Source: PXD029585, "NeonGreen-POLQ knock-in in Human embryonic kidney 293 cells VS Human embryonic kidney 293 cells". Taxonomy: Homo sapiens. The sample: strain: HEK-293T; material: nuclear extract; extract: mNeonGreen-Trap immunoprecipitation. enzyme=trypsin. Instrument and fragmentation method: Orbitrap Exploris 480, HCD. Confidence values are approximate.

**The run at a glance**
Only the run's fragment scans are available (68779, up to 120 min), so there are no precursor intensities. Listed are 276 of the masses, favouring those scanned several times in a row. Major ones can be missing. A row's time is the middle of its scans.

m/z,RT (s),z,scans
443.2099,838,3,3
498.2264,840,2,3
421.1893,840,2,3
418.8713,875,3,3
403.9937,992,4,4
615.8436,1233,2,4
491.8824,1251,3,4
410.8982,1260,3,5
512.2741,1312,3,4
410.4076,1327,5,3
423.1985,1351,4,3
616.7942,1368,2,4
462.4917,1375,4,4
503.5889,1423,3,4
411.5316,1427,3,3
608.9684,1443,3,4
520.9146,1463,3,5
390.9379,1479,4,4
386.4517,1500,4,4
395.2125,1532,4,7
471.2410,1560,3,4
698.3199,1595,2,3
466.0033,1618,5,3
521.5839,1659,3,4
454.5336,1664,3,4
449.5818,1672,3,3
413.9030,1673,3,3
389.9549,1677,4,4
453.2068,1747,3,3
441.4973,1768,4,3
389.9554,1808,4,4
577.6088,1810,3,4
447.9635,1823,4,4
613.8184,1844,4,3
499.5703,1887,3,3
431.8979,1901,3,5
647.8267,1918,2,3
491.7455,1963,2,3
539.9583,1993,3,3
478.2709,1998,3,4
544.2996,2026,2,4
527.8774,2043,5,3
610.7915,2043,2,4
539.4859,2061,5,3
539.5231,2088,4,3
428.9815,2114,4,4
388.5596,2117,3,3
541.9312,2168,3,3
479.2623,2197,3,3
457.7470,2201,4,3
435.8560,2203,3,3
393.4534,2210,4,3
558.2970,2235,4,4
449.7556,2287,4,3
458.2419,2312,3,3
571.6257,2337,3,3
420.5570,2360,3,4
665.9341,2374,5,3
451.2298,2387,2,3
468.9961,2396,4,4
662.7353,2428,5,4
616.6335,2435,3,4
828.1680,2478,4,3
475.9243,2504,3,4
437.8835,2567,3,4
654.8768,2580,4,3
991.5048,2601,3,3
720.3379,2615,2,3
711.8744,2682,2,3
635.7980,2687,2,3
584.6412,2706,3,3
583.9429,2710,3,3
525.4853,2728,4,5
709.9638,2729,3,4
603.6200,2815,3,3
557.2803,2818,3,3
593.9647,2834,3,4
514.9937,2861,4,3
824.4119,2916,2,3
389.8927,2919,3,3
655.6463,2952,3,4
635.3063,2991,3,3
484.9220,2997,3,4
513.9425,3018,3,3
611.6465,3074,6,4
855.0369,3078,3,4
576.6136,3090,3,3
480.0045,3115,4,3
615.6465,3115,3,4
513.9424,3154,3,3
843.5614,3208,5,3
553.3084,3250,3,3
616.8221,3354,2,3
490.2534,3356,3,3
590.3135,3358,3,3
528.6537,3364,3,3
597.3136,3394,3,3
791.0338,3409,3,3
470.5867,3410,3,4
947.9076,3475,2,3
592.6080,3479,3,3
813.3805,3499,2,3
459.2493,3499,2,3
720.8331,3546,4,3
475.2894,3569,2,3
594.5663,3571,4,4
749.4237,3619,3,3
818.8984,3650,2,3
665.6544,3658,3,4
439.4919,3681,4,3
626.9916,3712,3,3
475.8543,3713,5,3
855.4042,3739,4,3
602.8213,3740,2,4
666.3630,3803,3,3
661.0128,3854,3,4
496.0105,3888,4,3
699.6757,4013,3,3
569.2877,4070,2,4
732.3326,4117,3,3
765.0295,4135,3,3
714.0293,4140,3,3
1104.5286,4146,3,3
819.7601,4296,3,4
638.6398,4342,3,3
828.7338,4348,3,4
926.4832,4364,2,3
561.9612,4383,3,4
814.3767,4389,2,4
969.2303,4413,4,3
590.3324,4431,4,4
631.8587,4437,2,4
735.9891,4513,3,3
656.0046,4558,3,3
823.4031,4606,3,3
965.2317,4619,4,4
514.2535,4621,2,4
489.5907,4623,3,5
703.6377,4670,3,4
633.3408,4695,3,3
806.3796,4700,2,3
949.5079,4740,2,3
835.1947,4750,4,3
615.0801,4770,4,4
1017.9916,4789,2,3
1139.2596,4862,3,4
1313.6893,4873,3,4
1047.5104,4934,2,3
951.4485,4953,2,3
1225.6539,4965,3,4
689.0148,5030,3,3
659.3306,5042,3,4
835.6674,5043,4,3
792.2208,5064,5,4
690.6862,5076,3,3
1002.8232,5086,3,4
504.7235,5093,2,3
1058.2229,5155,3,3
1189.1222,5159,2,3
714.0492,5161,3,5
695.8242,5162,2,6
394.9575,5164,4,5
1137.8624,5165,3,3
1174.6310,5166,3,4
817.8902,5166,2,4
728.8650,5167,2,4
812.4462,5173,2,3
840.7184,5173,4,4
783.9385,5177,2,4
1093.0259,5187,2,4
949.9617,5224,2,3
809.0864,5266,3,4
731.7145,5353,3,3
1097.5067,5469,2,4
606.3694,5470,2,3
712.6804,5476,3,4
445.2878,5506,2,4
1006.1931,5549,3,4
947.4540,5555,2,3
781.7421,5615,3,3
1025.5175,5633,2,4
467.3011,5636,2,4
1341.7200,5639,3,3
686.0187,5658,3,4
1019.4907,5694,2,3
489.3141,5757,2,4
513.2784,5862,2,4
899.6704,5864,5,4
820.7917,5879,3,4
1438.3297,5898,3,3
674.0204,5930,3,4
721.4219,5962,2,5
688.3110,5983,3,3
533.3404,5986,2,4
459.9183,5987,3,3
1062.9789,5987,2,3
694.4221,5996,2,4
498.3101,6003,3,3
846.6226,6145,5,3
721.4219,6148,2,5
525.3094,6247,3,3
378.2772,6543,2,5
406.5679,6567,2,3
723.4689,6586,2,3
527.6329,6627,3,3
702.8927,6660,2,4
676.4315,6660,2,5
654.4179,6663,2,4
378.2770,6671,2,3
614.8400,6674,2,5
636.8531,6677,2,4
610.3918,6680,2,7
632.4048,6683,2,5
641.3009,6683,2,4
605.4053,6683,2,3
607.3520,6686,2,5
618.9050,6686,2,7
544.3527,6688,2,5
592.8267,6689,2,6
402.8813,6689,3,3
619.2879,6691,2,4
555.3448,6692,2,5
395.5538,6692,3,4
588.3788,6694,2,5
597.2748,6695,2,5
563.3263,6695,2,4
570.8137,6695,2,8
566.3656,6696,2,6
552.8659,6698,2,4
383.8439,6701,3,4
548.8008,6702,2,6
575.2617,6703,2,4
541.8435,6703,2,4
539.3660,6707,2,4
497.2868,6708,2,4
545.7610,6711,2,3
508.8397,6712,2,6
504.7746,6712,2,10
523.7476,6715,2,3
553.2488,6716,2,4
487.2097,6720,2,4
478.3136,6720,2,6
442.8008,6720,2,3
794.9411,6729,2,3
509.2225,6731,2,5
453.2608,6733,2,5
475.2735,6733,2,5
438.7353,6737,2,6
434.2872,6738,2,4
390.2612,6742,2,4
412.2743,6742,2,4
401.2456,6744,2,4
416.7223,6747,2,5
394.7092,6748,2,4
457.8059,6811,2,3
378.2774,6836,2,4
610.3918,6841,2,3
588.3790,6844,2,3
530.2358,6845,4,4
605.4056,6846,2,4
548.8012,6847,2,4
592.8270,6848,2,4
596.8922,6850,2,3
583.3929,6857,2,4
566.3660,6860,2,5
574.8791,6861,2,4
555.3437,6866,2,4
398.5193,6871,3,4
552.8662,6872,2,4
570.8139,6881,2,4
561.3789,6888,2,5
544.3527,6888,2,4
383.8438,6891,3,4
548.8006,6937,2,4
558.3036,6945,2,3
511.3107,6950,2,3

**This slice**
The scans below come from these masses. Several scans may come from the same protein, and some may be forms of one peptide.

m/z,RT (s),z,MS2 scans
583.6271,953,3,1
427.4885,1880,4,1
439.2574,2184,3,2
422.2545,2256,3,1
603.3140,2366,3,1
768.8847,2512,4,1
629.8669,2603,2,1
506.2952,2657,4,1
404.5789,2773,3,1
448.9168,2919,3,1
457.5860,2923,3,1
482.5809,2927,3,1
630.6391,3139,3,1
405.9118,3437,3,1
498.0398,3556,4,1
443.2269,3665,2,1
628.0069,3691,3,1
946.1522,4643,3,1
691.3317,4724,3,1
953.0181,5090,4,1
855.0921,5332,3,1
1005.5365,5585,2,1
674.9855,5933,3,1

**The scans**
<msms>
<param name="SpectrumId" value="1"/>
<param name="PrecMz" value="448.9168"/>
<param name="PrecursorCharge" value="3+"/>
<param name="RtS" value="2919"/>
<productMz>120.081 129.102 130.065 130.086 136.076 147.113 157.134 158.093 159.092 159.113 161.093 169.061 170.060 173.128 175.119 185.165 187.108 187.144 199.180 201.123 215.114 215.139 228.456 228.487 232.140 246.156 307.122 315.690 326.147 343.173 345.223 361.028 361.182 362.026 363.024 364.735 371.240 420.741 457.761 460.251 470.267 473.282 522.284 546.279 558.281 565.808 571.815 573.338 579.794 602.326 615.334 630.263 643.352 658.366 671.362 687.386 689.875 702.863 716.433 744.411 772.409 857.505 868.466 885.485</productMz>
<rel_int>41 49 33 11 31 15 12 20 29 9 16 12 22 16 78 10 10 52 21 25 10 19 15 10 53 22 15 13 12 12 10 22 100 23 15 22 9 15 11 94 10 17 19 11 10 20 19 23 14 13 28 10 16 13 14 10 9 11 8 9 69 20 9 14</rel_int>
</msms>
Putative IDs:
1. TLRTWNLVEGR 0.99
Peak identities: 361.182: y3, 460.251: y4, 175.119: y1, 772.409: b6, 232.140: y2, 187.144: a2, 159.092: imm(W), 573.338: y5, 158.093: y1-NH3, 565.808: y9(2+), 215.139: b2, 885.485: b7, 658.366: b5, 343.173: y3-H2O, 558.281: int(RTWN), 215.114: y2-NH3, 371.240: b3, 744.411: a6, 868.466: b7-NH3

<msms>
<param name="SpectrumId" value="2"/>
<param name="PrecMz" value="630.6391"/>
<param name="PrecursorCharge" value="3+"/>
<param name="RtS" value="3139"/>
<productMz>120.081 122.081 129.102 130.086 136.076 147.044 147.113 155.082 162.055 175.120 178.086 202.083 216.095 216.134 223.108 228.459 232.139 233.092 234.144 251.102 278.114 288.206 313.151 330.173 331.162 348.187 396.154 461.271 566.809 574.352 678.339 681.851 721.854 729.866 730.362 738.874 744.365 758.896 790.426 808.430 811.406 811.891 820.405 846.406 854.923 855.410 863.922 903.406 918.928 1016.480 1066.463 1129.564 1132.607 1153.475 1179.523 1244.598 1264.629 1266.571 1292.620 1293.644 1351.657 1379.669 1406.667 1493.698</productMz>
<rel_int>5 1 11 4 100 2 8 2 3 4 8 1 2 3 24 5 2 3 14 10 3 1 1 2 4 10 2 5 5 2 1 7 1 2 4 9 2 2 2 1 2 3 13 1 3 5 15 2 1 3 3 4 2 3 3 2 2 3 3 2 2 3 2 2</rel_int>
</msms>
Putative IDs:
1. YSYNTEWRSEIINSK 0.99
Peak identities: 136.076: imm(Y), 223.108: a2, 863.922: y14(2+), 234.144: y2, 820.405: y13(2+), 129.102: y1-H2O, 348.187: y3, 251.102: b2, 738.874: y12(2+), 147.113: y1, 681.851: y11(2+), 855.410: y14-NH3(2+), 566.809: y9(2+), 461.271: y4, 331.162: y3-NH3, 730.362: y12-NH3(2+), 130.086: y1-NH3, 811.891: y13-NH3(2+), 216.134: y2-H2O, 854.923: y14-H2O(2+), 233.092: b2-H2O, 278.114: int(YN), 1132.607: y9, 330.173: y3-H2O, 574.352: y5, 790.426: y7, 729.866: y12-H2O(2+), 811.406: y13-H2O(2+), 396.154: b3-H2O, 216.095: int(NT), 202.083: int(NS)

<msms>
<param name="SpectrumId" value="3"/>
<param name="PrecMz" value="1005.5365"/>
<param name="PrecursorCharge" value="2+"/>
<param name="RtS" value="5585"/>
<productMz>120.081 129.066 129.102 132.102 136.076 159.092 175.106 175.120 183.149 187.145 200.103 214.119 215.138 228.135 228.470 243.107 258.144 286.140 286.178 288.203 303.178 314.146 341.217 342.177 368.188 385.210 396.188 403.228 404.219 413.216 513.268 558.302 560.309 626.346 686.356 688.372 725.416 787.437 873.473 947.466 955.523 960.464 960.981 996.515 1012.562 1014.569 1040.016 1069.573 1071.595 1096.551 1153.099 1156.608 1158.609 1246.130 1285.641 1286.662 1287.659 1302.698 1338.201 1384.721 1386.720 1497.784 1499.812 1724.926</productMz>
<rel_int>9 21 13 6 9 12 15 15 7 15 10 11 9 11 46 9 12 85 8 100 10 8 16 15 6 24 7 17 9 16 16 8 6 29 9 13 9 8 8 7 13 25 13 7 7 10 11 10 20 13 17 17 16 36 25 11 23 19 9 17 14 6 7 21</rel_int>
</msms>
Putative IDs:
1. SLSPQLLQQMPSKPEGAAK 0.60
2. REQPKGRPSLTGENLEAK 0.15
The evidence is split between these peptides.
Peak identities for the first candidate: 626.346: b6, 385.210: b4, 1384.721: y13, 513.268: b5, 129.102: y1-H2O, 787.437: y8, 996.515: parent-H2O(2+), 1497.784: y14

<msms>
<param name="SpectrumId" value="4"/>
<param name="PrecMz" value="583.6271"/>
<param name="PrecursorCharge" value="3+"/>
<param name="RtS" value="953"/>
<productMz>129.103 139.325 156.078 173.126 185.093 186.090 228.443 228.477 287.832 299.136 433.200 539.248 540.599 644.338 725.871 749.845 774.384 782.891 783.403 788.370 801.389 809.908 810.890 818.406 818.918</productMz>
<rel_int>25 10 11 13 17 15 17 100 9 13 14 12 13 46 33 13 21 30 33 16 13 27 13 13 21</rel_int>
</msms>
Putative IDs:
1. (ac)-AANYSSTSTRREHVK 0.85
Peak identities: 644.338: y11(2+), 725.871: y12(2+), 782.891: y13(2+), 809.908: y14-NH3(2+), 129.103: y1-H2O, 774.384: y13-NH3(2+), 185.093: b2, 299.136: b3, 818.406: y14(2+)

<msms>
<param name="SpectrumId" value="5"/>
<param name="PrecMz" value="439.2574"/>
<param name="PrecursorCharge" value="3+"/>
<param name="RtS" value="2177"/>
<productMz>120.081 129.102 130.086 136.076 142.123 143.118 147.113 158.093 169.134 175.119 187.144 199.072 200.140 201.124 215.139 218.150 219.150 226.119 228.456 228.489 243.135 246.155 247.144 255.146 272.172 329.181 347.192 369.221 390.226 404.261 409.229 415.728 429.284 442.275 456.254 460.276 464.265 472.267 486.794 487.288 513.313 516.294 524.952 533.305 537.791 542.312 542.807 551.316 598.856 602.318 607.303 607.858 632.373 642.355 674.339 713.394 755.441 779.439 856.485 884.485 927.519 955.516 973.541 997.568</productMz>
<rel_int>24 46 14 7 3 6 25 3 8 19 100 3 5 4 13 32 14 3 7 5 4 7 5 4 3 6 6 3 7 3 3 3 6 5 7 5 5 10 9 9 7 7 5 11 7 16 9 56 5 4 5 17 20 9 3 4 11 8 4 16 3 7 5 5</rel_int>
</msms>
Putative IDs:
1. TLEDRLKIEAK 0.99
Peak identities: 187.144: a2, 551.316: y9(2+), 129.102: y1-H2O, 218.150: y2, 147.113: y1, 607.858: y10(2+), 542.312: y9-H2O(2+), 130.086: y1-NH3, 215.139: b2, 542.807: y9-NH3(2+), 486.794: y8(2+), 513.313: int(DRLK), 347.192: y3, 429.284: y7(2+), 329.181: y3-H2O, 200.140: y2-H2O, 460.276: y4, 598.856: y10-H2O(2+), 243.135: int(LE), 201.124: y2-NH3, 856.485: b7

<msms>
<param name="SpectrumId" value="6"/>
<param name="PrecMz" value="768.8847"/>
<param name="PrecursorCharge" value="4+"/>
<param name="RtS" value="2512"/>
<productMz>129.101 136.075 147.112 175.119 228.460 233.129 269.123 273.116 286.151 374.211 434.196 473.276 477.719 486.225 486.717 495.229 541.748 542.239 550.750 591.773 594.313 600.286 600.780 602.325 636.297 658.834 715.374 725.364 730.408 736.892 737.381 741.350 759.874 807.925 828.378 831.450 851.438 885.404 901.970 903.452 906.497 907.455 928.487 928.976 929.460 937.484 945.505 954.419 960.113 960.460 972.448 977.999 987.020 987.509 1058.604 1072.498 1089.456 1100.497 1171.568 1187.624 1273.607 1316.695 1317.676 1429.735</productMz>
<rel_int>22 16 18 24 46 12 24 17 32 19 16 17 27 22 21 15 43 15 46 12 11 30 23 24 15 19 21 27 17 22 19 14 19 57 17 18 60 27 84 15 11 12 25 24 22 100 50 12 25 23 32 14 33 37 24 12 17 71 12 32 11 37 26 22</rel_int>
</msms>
Putative IDs:
1. ERPPSSSSGSQVATSGQLEEINTKEVAQR 0.99
Peak identities: 937.484: y17(2+), 901.970: y16(2+), 1100.497: b11, 851.438: y15(2+), 807.925: y14(2+), 945.505: y8, 550.750: b11(2+), 541.748: b11-H2O(2+), 1316.695: y11, 987.020: y18(2+), 1187.624: y10, 972.448: b10, 286.151: b2, 600.286: b12(2+), 477.719: b10-H2O(2+), 885.404: b9, 928.487: y8-NH3, 269.123: b2-NH3, 175.119: y1, 602.325: y5, 928.976: y17-NH3(2+), 1058.604: y9, 715.374: y12(2+), 486.717: b10(2+), 374.211: y3, 658.834: y11(2+), 473.276: y4, 273.116: int(GSQ), 730.408: y6, 828.378: b8, 434.196: b9-H2O(2+), 542.239: b11-NH3(2+), 977.999: y18-H2O(2+), 741.350: b7, 954.419: b10-H2O, 591.773: b12-NH3(2+), 1072.498: a11, 594.313: y10(2+)

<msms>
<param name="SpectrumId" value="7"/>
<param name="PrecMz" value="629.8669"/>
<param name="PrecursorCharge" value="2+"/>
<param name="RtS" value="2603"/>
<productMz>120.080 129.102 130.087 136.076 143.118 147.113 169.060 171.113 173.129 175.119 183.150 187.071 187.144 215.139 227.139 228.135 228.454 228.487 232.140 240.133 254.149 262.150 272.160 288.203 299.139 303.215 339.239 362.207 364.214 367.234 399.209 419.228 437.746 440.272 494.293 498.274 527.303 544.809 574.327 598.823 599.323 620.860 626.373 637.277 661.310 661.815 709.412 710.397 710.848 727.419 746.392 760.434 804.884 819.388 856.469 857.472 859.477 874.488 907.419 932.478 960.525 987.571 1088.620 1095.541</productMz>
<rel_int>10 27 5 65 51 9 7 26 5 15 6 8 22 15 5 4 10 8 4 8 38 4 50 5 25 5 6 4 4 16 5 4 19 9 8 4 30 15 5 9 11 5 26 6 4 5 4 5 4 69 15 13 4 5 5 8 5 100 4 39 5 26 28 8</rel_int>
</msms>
Putative IDs:
1. LASLLEGRFPR 0.90
Peak identities: 874.488: y7, 272.160: b3, 254.149: b3-H2O, 987.571: b9, 437.746: y7(2+), 367.234: b4-H2O, 175.119: y1, 120.080: imm(F), 494.293: b9(2+), 857.472: y7-NH3, 620.860: parent-H2O(2+), 856.469: y7-H2O

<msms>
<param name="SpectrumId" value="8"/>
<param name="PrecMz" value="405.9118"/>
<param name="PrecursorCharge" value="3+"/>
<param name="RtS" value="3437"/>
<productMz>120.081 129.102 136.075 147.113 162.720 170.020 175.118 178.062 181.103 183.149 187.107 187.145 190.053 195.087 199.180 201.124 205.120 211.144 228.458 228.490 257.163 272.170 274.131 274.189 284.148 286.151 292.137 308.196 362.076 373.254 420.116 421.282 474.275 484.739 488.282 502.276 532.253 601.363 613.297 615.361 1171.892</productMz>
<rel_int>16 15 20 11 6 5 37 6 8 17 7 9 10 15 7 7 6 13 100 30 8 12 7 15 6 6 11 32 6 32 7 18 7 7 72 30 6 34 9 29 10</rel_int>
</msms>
Putative IDs:
1. GHPPLLLDVVR 0.99
Peak identities: 488.282: y4, 175.118: y1, 601.363: y5, 308.196: int(PPL), 373.254: y3, 502.276: b5, 615.361: b6, 421.282: int(PPLL), 183.149: int(PL-CO), 195.087: b2, 274.189: y2, 211.144: int(PL), 292.137: b3, 257.163: y2-NH3, 274.131: b3-H2O

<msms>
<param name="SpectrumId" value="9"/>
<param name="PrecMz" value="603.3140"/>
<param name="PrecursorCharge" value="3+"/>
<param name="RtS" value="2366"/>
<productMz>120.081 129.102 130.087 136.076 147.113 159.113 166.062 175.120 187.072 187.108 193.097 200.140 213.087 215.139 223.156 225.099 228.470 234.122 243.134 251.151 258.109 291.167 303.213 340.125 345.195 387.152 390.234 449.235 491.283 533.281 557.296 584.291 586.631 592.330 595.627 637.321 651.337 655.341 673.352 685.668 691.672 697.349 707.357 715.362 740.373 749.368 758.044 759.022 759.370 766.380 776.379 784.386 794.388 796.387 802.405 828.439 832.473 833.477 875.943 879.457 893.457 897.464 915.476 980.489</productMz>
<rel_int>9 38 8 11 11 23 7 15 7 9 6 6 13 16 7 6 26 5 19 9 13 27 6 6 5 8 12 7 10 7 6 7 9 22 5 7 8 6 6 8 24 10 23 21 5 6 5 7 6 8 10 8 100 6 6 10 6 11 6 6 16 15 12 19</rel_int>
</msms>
Putative IDs:
1. IEAKN(deam)GTLSVSDTTVGSK 0.95
Peak identities: 794.388: y8, 129.102: y1-H2O, 291.167: y3, 707.357: y7, 592.330: y6, 715.362: b7, 243.134: b2, 980.489: y10, 893.457: y9, 215.139: a2, 897.464: b9-H2O, 390.234: y4, 915.476: b9, 147.113: y1, 697.349: b7-H2O, 491.283: y5, 776.379: y8-H2O, 828.439: b8, 187.108: y4-NH3(2+), 130.087: y1-NH3, 449.235: b9-H2O(2+), 557.296: b5, 200.140: int(AK)

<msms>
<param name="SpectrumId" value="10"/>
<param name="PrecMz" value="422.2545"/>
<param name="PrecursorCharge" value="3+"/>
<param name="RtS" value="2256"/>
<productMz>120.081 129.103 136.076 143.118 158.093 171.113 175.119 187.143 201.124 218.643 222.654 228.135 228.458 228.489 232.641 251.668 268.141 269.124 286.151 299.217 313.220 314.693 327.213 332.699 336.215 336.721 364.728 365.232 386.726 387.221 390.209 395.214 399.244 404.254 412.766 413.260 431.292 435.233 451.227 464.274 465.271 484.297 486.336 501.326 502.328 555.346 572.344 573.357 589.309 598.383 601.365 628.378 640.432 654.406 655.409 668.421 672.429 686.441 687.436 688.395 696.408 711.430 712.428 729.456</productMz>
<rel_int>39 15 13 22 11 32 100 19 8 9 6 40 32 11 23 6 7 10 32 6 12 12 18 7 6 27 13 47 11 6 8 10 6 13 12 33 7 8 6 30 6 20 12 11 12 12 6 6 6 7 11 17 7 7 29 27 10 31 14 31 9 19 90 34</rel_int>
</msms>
Putative IDs:
1. RAVHLSDVVLR 0.99
Peak identities: 175.119: y1, 688.395: y6, 464.274: b4, 232.641: b4(2+), 327.213: b3, 486.336: y4, 601.365: y5, 158.093: y1-NH3, 390.209: b7(2+), 332.699: b6(2+), 299.217: a3

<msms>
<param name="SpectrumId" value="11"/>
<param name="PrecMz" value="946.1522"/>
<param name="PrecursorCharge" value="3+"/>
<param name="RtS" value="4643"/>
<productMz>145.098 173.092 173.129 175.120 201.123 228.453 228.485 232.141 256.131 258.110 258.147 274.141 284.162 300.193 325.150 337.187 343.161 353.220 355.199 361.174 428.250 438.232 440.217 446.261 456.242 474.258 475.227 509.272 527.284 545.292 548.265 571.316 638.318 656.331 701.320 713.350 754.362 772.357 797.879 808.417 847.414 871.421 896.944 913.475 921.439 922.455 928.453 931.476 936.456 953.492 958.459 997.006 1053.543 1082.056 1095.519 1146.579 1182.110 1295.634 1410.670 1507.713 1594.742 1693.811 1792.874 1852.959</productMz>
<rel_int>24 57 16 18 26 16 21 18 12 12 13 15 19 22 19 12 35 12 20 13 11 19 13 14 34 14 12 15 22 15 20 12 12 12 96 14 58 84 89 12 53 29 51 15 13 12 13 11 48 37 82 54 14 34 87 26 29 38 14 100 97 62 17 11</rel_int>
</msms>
Putative IDs:
1. TATSLAEGLSLVVSPDSIHSVAPENEGR 0.99
Peak identities: 1507.713: y14, 1594.742: y15, 701.320: y6, 797.879: y15(2+), 1095.519: y10, 772.357: y7, 958.459: y9, 1693.811: y16, 754.362: y14(2+), 173.092: b2, 997.006: y19(2+), 847.414: y16(2+), 896.944: y17(2+), 1295.634: y12, 953.492: y18(2+), 343.161: b4-H2O, 456.242: b5-H2O, 1082.056: y21(2+), 1182.110: y23(2+), 871.421: y8, 201.123: int(SL), 1146.579: y22(2+), 145.098: a2, 300.193: int(SLV), 527.284: b6-H2O, 548.265: y10(2+), 355.199: int(SVAP), 284.162: int(VSP), 175.120: y1, 232.141: y2, 1792.874: y17, 173.129: int(SL-CO), 913.475: b10-H2O, 274.141: b3, 545.292: b6, 713.350: b8-H2O, 1053.543: y20(2+), 1410.670: y13, 474.258: b5, 446.261: a5, 361.174: b4, 258.147: int(GLS), 258.110: int(AEG), 256.131: b3-H2O, 475.227: y4, 656.331: b7-H2O, 931.476: b10

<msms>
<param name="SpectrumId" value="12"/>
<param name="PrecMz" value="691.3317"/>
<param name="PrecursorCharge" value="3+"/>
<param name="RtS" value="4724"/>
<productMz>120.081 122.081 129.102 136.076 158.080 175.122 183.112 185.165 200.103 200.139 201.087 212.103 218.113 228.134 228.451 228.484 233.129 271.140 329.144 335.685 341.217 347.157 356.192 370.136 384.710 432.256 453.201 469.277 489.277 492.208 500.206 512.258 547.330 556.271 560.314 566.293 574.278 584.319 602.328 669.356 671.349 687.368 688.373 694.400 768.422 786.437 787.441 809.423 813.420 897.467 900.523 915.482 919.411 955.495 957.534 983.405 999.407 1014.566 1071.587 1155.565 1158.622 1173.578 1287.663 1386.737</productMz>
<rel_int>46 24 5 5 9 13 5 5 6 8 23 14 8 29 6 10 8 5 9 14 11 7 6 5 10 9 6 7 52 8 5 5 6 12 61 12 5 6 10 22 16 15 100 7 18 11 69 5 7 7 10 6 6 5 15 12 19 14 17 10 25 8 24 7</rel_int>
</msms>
Putative IDs: no confident match

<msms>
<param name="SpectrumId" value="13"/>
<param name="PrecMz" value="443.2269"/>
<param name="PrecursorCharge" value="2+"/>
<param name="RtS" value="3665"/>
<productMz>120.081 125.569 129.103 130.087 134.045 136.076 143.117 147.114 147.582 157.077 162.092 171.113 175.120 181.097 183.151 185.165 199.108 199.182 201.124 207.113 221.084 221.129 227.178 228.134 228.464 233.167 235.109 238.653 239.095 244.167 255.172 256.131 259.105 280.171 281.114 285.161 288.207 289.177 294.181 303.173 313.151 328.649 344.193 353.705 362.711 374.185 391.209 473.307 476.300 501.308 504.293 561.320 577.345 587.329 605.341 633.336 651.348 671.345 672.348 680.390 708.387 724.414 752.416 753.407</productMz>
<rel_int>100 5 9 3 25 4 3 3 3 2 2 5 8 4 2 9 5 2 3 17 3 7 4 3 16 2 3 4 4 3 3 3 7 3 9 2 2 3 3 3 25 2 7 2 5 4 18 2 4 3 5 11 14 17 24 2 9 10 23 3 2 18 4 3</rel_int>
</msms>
Putative IDs:
1. SFRITFD 0.98
Peak identities: 120.081: imm(F), 134.045: y1, 605.341: b5, 391.209: b3, 724.414: a6, 587.329: b5-H2O, 207.113: a2, 577.345: a5, 651.348: y5, 281.114: y2, 504.293: b4, 752.416: b6, 374.185: b3-NH3, 476.300: a4, 235.109: b2, 303.173: b5(2+), 633.336: y5-H2O

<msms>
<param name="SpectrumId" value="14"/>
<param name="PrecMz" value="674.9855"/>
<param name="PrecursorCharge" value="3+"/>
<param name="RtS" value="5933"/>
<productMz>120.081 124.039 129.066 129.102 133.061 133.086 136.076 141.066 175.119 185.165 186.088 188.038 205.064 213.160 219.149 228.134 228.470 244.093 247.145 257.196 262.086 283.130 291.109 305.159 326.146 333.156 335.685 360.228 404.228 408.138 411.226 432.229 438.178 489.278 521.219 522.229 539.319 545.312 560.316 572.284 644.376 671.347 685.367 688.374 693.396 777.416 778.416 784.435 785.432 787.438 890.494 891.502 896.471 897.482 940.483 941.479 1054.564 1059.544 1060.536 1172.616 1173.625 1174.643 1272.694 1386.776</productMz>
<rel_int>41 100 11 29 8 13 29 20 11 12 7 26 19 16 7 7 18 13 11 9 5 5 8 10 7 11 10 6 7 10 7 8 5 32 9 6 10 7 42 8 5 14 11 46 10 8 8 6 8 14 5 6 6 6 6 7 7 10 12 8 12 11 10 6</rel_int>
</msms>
Putative IDs: not identified
Seems to contain ions of: GM(ox)GGAFVLVLYDEIKKYT/3 at m/z 674.02, with 205.064: b2, 262.086: b3, 283.130: y2, 411.226: y3, 539.319: y4, 896.471: y7, 1172.616: y9

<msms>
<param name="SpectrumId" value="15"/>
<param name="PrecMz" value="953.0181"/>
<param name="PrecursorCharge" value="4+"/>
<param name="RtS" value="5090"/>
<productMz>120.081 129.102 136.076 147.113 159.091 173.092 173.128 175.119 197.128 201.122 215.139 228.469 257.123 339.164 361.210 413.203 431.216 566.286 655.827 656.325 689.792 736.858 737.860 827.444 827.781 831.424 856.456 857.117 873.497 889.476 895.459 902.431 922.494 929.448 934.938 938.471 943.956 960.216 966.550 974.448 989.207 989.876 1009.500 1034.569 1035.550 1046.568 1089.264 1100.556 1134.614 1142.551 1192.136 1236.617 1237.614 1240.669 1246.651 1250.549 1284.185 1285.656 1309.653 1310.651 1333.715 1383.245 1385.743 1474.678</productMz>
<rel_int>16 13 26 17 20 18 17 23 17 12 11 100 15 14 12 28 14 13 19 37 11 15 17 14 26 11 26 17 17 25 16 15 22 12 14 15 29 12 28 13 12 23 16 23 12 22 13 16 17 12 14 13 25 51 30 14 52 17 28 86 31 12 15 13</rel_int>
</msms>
Relative to scan 11, this peptide measures about 972.61 Da heavier. Recurring here: that scan's b2 and y1. Shifted by that mass, divided by the ion's charge: scan 11's y10(2+) to 1034.569 (y19(2+) here), y14(2+) to 1240.669 (y23(2+) here), y15(2+) to 1284.185 (y24(2+) here), y16(2+) to 1333.715 (y25(2+) here), y17(2+) to 1383.245 (y26(2+) here).
Putative IDs:
1. TATSLAEGLSLVVSPDSIHSVAPENEGRLVHIIGALR 0.90
Peak identities: 1284.185: y24(2+), 1240.669: y23(2+), 656.325: b7-H2O, 1333.715: y25(2+), 413.203: int(PDSI), 827.781: y23(3+) iso1, 856.456: y24(3+), 889.476: y25(3+), 1034.569: y19(2+), 175.119: y1, 922.494: y26(3+), 173.092: b2, 1134.614: y21(2+), 1192.136: y22(2+), 827.444: y23(3+), 989.207: y28(3+), 1383.245: y26(2+), 960.216: y27(3+)

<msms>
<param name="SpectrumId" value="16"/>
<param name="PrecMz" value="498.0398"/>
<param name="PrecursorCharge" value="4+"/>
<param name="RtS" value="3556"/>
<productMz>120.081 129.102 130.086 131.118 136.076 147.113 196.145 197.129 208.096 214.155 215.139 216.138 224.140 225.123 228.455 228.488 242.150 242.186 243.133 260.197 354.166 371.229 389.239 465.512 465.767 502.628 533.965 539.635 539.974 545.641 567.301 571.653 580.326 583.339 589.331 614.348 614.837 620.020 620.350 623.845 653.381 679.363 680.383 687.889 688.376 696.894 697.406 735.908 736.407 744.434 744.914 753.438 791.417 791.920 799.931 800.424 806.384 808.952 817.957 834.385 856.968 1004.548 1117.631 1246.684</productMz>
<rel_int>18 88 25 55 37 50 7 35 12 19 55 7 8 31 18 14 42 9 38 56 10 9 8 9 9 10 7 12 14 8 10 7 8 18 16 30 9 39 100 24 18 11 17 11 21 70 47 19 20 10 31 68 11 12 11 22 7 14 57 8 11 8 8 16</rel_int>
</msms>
Putative IDs:
1. KLTEADAYLQILIEQLK 0.90
Peak identities: 129.102: y1-H2O, 260.197: y2, 147.113: y1, 136.076: imm(Y), 130.086: y1-NH3, 623.845: b11(2+), 680.383: b12(2+), 1246.684: b11, 856.968: b15-NH3(2+), 567.301: b10(2+), 614.837: b11-H2O(2+), 242.186: b2, 371.229: y3-NH3

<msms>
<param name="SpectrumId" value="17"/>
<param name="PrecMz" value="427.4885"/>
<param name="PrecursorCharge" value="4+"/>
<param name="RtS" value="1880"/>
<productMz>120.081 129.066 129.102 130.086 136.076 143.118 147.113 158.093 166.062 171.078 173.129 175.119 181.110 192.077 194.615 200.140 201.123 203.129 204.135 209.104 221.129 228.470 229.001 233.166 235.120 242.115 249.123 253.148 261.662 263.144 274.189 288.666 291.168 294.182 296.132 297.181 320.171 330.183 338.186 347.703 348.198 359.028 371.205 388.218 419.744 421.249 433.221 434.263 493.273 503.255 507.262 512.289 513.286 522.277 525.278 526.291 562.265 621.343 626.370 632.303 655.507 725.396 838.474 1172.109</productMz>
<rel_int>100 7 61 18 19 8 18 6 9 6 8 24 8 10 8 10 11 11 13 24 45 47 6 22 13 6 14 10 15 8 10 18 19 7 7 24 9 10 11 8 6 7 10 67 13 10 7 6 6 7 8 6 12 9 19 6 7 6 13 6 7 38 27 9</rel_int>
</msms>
Putative IDs:
1. AHKGQVTFLSIHPSGK 0.99
Peak identities: 120.081: imm(F), 388.218: y4, 129.102: y1-H2O, 221.129: int(TF-CO), 725.396: y7, 838.474: y8, 209.104: b2, 525.278: y5, 291.168: y3, 130.086: y1-NH3, 147.113: y1, 249.123: int(TF), 235.120: int(HP), 419.744: y8(2+), 204.135: y2, 201.123: int(VT), 338.186: int(SIH), 320.171: b3-NH3, 522.277: b5, 507.262: y5-H2O, 263.144: y5(2+), 181.110: a2, 173.129: int(VT-CO), 194.615: y4(2+), 493.273: y9(2+), 526.291: b10-H2O(2+), 242.115: int(PSG), 621.343: b6

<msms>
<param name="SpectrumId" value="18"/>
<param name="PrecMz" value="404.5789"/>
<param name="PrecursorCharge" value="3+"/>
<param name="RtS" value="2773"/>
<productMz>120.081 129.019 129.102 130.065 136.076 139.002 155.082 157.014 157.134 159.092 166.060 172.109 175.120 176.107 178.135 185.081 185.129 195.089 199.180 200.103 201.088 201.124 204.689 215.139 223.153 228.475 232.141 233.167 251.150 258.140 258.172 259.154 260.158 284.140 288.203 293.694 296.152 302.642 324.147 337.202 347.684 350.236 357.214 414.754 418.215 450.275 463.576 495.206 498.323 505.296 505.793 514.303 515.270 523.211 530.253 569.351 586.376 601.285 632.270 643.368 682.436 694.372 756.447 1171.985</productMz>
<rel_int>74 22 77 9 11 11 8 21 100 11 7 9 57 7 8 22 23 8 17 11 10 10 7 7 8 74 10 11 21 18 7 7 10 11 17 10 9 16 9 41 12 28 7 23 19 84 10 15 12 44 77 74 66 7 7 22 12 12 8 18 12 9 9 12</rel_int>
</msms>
Putative IDs:
1. ALQAEIAALRR 0.99
Peak identities: 157.134: a2, 450.275: y8(2+), 505.793: y9-NH3(2+), 514.303: y9(2+), 175.120: y1, 505.296: y9-H2O(2+), 350.236: y6(2+), 185.129: b2, 414.754: y7(2+), 569.351: y5-NH3, 586.376: y5, 682.436: y6-NH3, 498.323: y4-NH3, 200.103: int(QA), 293.694: y5(2+), 201.088: int(AE), 172.109: int(QA-CO), 258.172: y4(2+)

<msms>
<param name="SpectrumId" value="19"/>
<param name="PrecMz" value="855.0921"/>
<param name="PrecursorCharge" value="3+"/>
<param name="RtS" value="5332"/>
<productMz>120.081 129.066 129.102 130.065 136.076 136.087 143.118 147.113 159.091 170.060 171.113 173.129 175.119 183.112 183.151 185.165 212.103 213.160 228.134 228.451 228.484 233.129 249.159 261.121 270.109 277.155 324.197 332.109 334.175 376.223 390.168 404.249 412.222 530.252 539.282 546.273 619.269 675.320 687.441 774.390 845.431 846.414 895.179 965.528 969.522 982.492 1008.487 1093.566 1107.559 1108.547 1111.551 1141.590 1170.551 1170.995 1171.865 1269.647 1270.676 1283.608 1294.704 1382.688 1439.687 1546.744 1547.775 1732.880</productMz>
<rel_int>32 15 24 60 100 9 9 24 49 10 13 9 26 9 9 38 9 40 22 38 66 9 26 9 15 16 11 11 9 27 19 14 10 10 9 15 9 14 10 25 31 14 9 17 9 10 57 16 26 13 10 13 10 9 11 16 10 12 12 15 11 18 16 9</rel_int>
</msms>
Putative IDs: no peptide assigned

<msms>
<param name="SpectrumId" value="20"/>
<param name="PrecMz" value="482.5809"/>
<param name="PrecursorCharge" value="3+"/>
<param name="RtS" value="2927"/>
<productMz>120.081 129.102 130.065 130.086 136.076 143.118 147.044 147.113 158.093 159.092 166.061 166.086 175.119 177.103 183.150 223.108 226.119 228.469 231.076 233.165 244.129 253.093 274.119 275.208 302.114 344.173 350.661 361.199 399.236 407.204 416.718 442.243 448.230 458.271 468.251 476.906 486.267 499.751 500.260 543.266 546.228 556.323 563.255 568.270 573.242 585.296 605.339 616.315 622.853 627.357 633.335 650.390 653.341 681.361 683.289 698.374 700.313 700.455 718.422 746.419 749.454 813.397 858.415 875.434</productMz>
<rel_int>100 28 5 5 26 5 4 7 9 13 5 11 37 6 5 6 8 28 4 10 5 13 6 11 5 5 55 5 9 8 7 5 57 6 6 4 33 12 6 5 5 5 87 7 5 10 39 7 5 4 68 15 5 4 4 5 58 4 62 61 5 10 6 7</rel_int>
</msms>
Putative IDs:
1. RLESFLHDSWR 0.99
Peak identities: 120.081: imm(F), 563.255: y4, 633.335: b5, 718.422: a6, 746.419: b6, 700.313: y5, 448.230: y3, 350.661: y5(2+), 605.339: a5, 175.119: y1, 486.267: b4, 159.092: imm(W), 253.093: int(HD), 499.751: b8(2+), 813.397: y6, 399.236: b3, 158.093: y1-NH3, 407.204: y6(2+), 616.315: b5-NH3, 458.271: a4, 274.119: int(SW), 468.251: b4-H2O, 442.243: b7(2+), 344.173: y2-NH3, 361.199: y2, 546.228: y4-NH3, 543.266: b9(2+), 683.289: y5-NH3, 476.906: parent-NH3(3+)

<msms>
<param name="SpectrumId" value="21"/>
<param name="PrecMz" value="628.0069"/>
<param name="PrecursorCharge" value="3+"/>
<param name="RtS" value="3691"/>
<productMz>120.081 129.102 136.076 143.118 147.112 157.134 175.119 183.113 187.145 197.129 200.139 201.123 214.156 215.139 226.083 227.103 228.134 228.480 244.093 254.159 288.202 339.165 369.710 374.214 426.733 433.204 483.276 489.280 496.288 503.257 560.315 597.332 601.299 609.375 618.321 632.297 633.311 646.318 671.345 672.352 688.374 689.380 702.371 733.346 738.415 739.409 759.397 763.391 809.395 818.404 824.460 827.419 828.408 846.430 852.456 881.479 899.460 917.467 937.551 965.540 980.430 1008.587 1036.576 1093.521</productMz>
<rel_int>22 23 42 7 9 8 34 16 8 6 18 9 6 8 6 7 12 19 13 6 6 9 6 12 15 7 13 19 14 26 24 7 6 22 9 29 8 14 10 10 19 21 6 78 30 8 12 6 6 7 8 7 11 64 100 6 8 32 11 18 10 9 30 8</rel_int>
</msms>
Putative IDs:
1. LTKQM(ox)N(deam)AIIDTVINYK 0.25
Peak identities: 852.456: y7, 733.346: b6, 136.076: imm(Y), 917.467: b8, 129.102: y1-H2O, 965.540: y8, 426.733: y7(2+), 483.276: y8(2+), 618.321: b5, 147.112: y1, 899.460: b8-H2O, 215.139: b2, 187.145: a2, 601.299: b5-NH3, 197.129: b2-H2O

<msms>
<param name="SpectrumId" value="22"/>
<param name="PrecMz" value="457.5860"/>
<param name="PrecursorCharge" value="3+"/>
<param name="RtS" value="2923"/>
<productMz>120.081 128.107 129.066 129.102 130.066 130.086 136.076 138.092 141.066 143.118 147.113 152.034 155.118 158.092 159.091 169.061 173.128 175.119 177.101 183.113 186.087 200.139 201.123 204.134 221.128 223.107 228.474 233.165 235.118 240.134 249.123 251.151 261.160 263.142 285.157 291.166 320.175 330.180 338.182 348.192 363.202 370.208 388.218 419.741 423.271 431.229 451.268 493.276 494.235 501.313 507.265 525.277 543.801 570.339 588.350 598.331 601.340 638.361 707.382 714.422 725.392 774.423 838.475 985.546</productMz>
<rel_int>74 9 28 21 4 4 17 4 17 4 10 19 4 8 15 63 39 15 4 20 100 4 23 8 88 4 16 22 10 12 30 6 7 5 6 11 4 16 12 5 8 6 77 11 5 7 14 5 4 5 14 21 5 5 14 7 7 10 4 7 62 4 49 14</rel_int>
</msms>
Compared with scan 17, this peptide measures about 336.19 Da lighter. Shared peaks include scan 17's y3, y4, y5, y5(2+), y7, y8, y8(2+) and y9(2+). Shifted by that mass: scan 17's b5 to 186.087 (b2 here), b6 to 285.157 (b3 here).
Putative IDs:
1. GQVTFLSIHPSGK 0.99
Peak identities: 186.087: b2, 221.128: int(TF-CO), 388.218: y4, 120.081: imm(F), 169.061: b2-NH3, 725.392: y7, 838.475: y8, 173.128: int(VT-CO), 249.123: int(TF), 201.123: int(VT), 233.165: int(FL-CO), 525.277: y5, 129.102: y1-H2O, 183.113: int(VT-H2O), 330.180: int(VTF-H2O), 507.265: y5-H2O, 451.268: int(LSIH), 985.546: y9, 338.182: int(SIH), 419.741: y8(2+), 291.166: y3, 638.361: y6, 235.118: int(HP), 147.113: y1, 363.202: y7(2+), 204.134: y2, 158.092: a2, 261.160: int(FL), 370.208: y4-H2O, 251.151: int(IH), 285.157: b3, 348.192: int(VTF), 263.142: y5(2+), 543.801: y10(2+), 493.276: y9(2+), 707.382: y7-H2O, 130.086: y1-NH3

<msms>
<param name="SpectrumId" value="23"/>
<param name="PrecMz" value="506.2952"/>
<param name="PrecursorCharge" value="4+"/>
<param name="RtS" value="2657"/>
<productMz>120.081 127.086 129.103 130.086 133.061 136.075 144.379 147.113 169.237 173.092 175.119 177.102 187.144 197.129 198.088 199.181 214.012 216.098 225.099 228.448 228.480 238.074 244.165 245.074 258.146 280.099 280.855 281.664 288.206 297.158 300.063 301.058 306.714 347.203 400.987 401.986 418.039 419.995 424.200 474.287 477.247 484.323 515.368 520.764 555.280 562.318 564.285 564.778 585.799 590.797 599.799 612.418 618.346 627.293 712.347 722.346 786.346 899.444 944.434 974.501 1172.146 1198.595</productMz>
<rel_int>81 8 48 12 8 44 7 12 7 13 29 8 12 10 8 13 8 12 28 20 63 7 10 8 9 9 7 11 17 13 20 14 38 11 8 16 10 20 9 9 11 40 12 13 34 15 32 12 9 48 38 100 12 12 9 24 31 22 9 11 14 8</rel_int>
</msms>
Putative IDs:
1. SHFTRPAGVSSAVIPVLRK 0.90
Peak identities: 612.418: y5, 120.081: imm(F), 590.797: b12-H2O(2+), 129.103: y1-H2O, 599.799: b12(2+), 306.714: y5(2+), 555.280: b11-H2O(2+), 564.285: b11(2+), 225.099: b2, 520.764: b10(2+), 130.086: y1-NH3, 147.113: y1, 515.368: y4, 477.247: b9(2+), 258.146: int(SAV), 1198.595: b12

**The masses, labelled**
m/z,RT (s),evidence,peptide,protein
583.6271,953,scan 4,(ac)-AANYSSTSTRREHVK,TMEM43
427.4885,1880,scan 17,AHKGQVTFLSIHPSGK,PAK1IP1
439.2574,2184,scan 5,TLEDRLKIEAK,NOL10
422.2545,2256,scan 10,RAVHLSDVVLR,PEX11B
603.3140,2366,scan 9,IEAKN(deam)GTLSVSDTTVGSK,NOL10
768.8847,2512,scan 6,ERPPSSSSGSQVATSGQLEEINTKEVAQR,ONECUT2
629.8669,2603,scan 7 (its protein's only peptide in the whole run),LASLLEGRFPR,SHANK3 (rests on one peptide)
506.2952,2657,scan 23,SHFTRPAGVSSAVIPVLRK,URB1
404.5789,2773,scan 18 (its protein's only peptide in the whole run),ALQAEIAALRR,CENPP (rests on one peptide)
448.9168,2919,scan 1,TLRTWNLVEGR,PAK1IP1
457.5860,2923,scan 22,GQVTFLSIHPSGK,PAK1IP1
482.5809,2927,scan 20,RLESFLHDSWR,RPL7L1
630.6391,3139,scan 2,YSYNTEWRSEIINSK,TMEM43
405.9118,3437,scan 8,GHPPLLLDVVR,PEX11B
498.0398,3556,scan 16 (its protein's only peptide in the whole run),KLTEADAYLQILIEQLK,OSBPL9 (rests on one peptide)
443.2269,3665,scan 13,SFRITFD,NUP62
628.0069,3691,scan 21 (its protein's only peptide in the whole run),LTKQM(ox)N(deam)AIIDTVINYK (only a guess),"SMARCA2, if the peptide is right (rests on one peptide)"
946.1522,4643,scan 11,TATSLAEGLSLVVSPDSIHSVAPENEGR,TMEM43
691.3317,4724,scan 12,unknown,-
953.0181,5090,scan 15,TATSLAEGLSLVVSPDSIHSVAPENEGRLVHIIGALR,TMEM43
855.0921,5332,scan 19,unknown,-
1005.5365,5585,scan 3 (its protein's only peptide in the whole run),SLSPQLLQQMPSKPEGAAK (uncertain),"SHANK2, if the peptide is right (rests on one peptide)"
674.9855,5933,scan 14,unknown,-

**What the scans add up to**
- Scans 1, 17 and 22: 3 peptides of p21-activated protein kinase-interacting protein 1 (PAK1IP1, Q9NWT1). These scans cover residues 121-136 and 146-156 of its 392 residues.
- Scans 2, 4, 11 and 15: 4 peptides of Transmembrane protein 43 (TMEM43, Q9BTV4). These scans cover residues 2-16, 60-96 and 145-159 of its 400 residues.
- Scans 5 and 9: 2 peptides of Nucleolar protein 10 (NOL10, Q9BSC4). These scans cover residues 617-641 of its 688 residues.
- Scans 8 and 10: 2 peptides of Peroxisomal membrane protein 11B (PEX11B, O96011). These scans cover residues 73-83 and 203-213 of its 259 residues.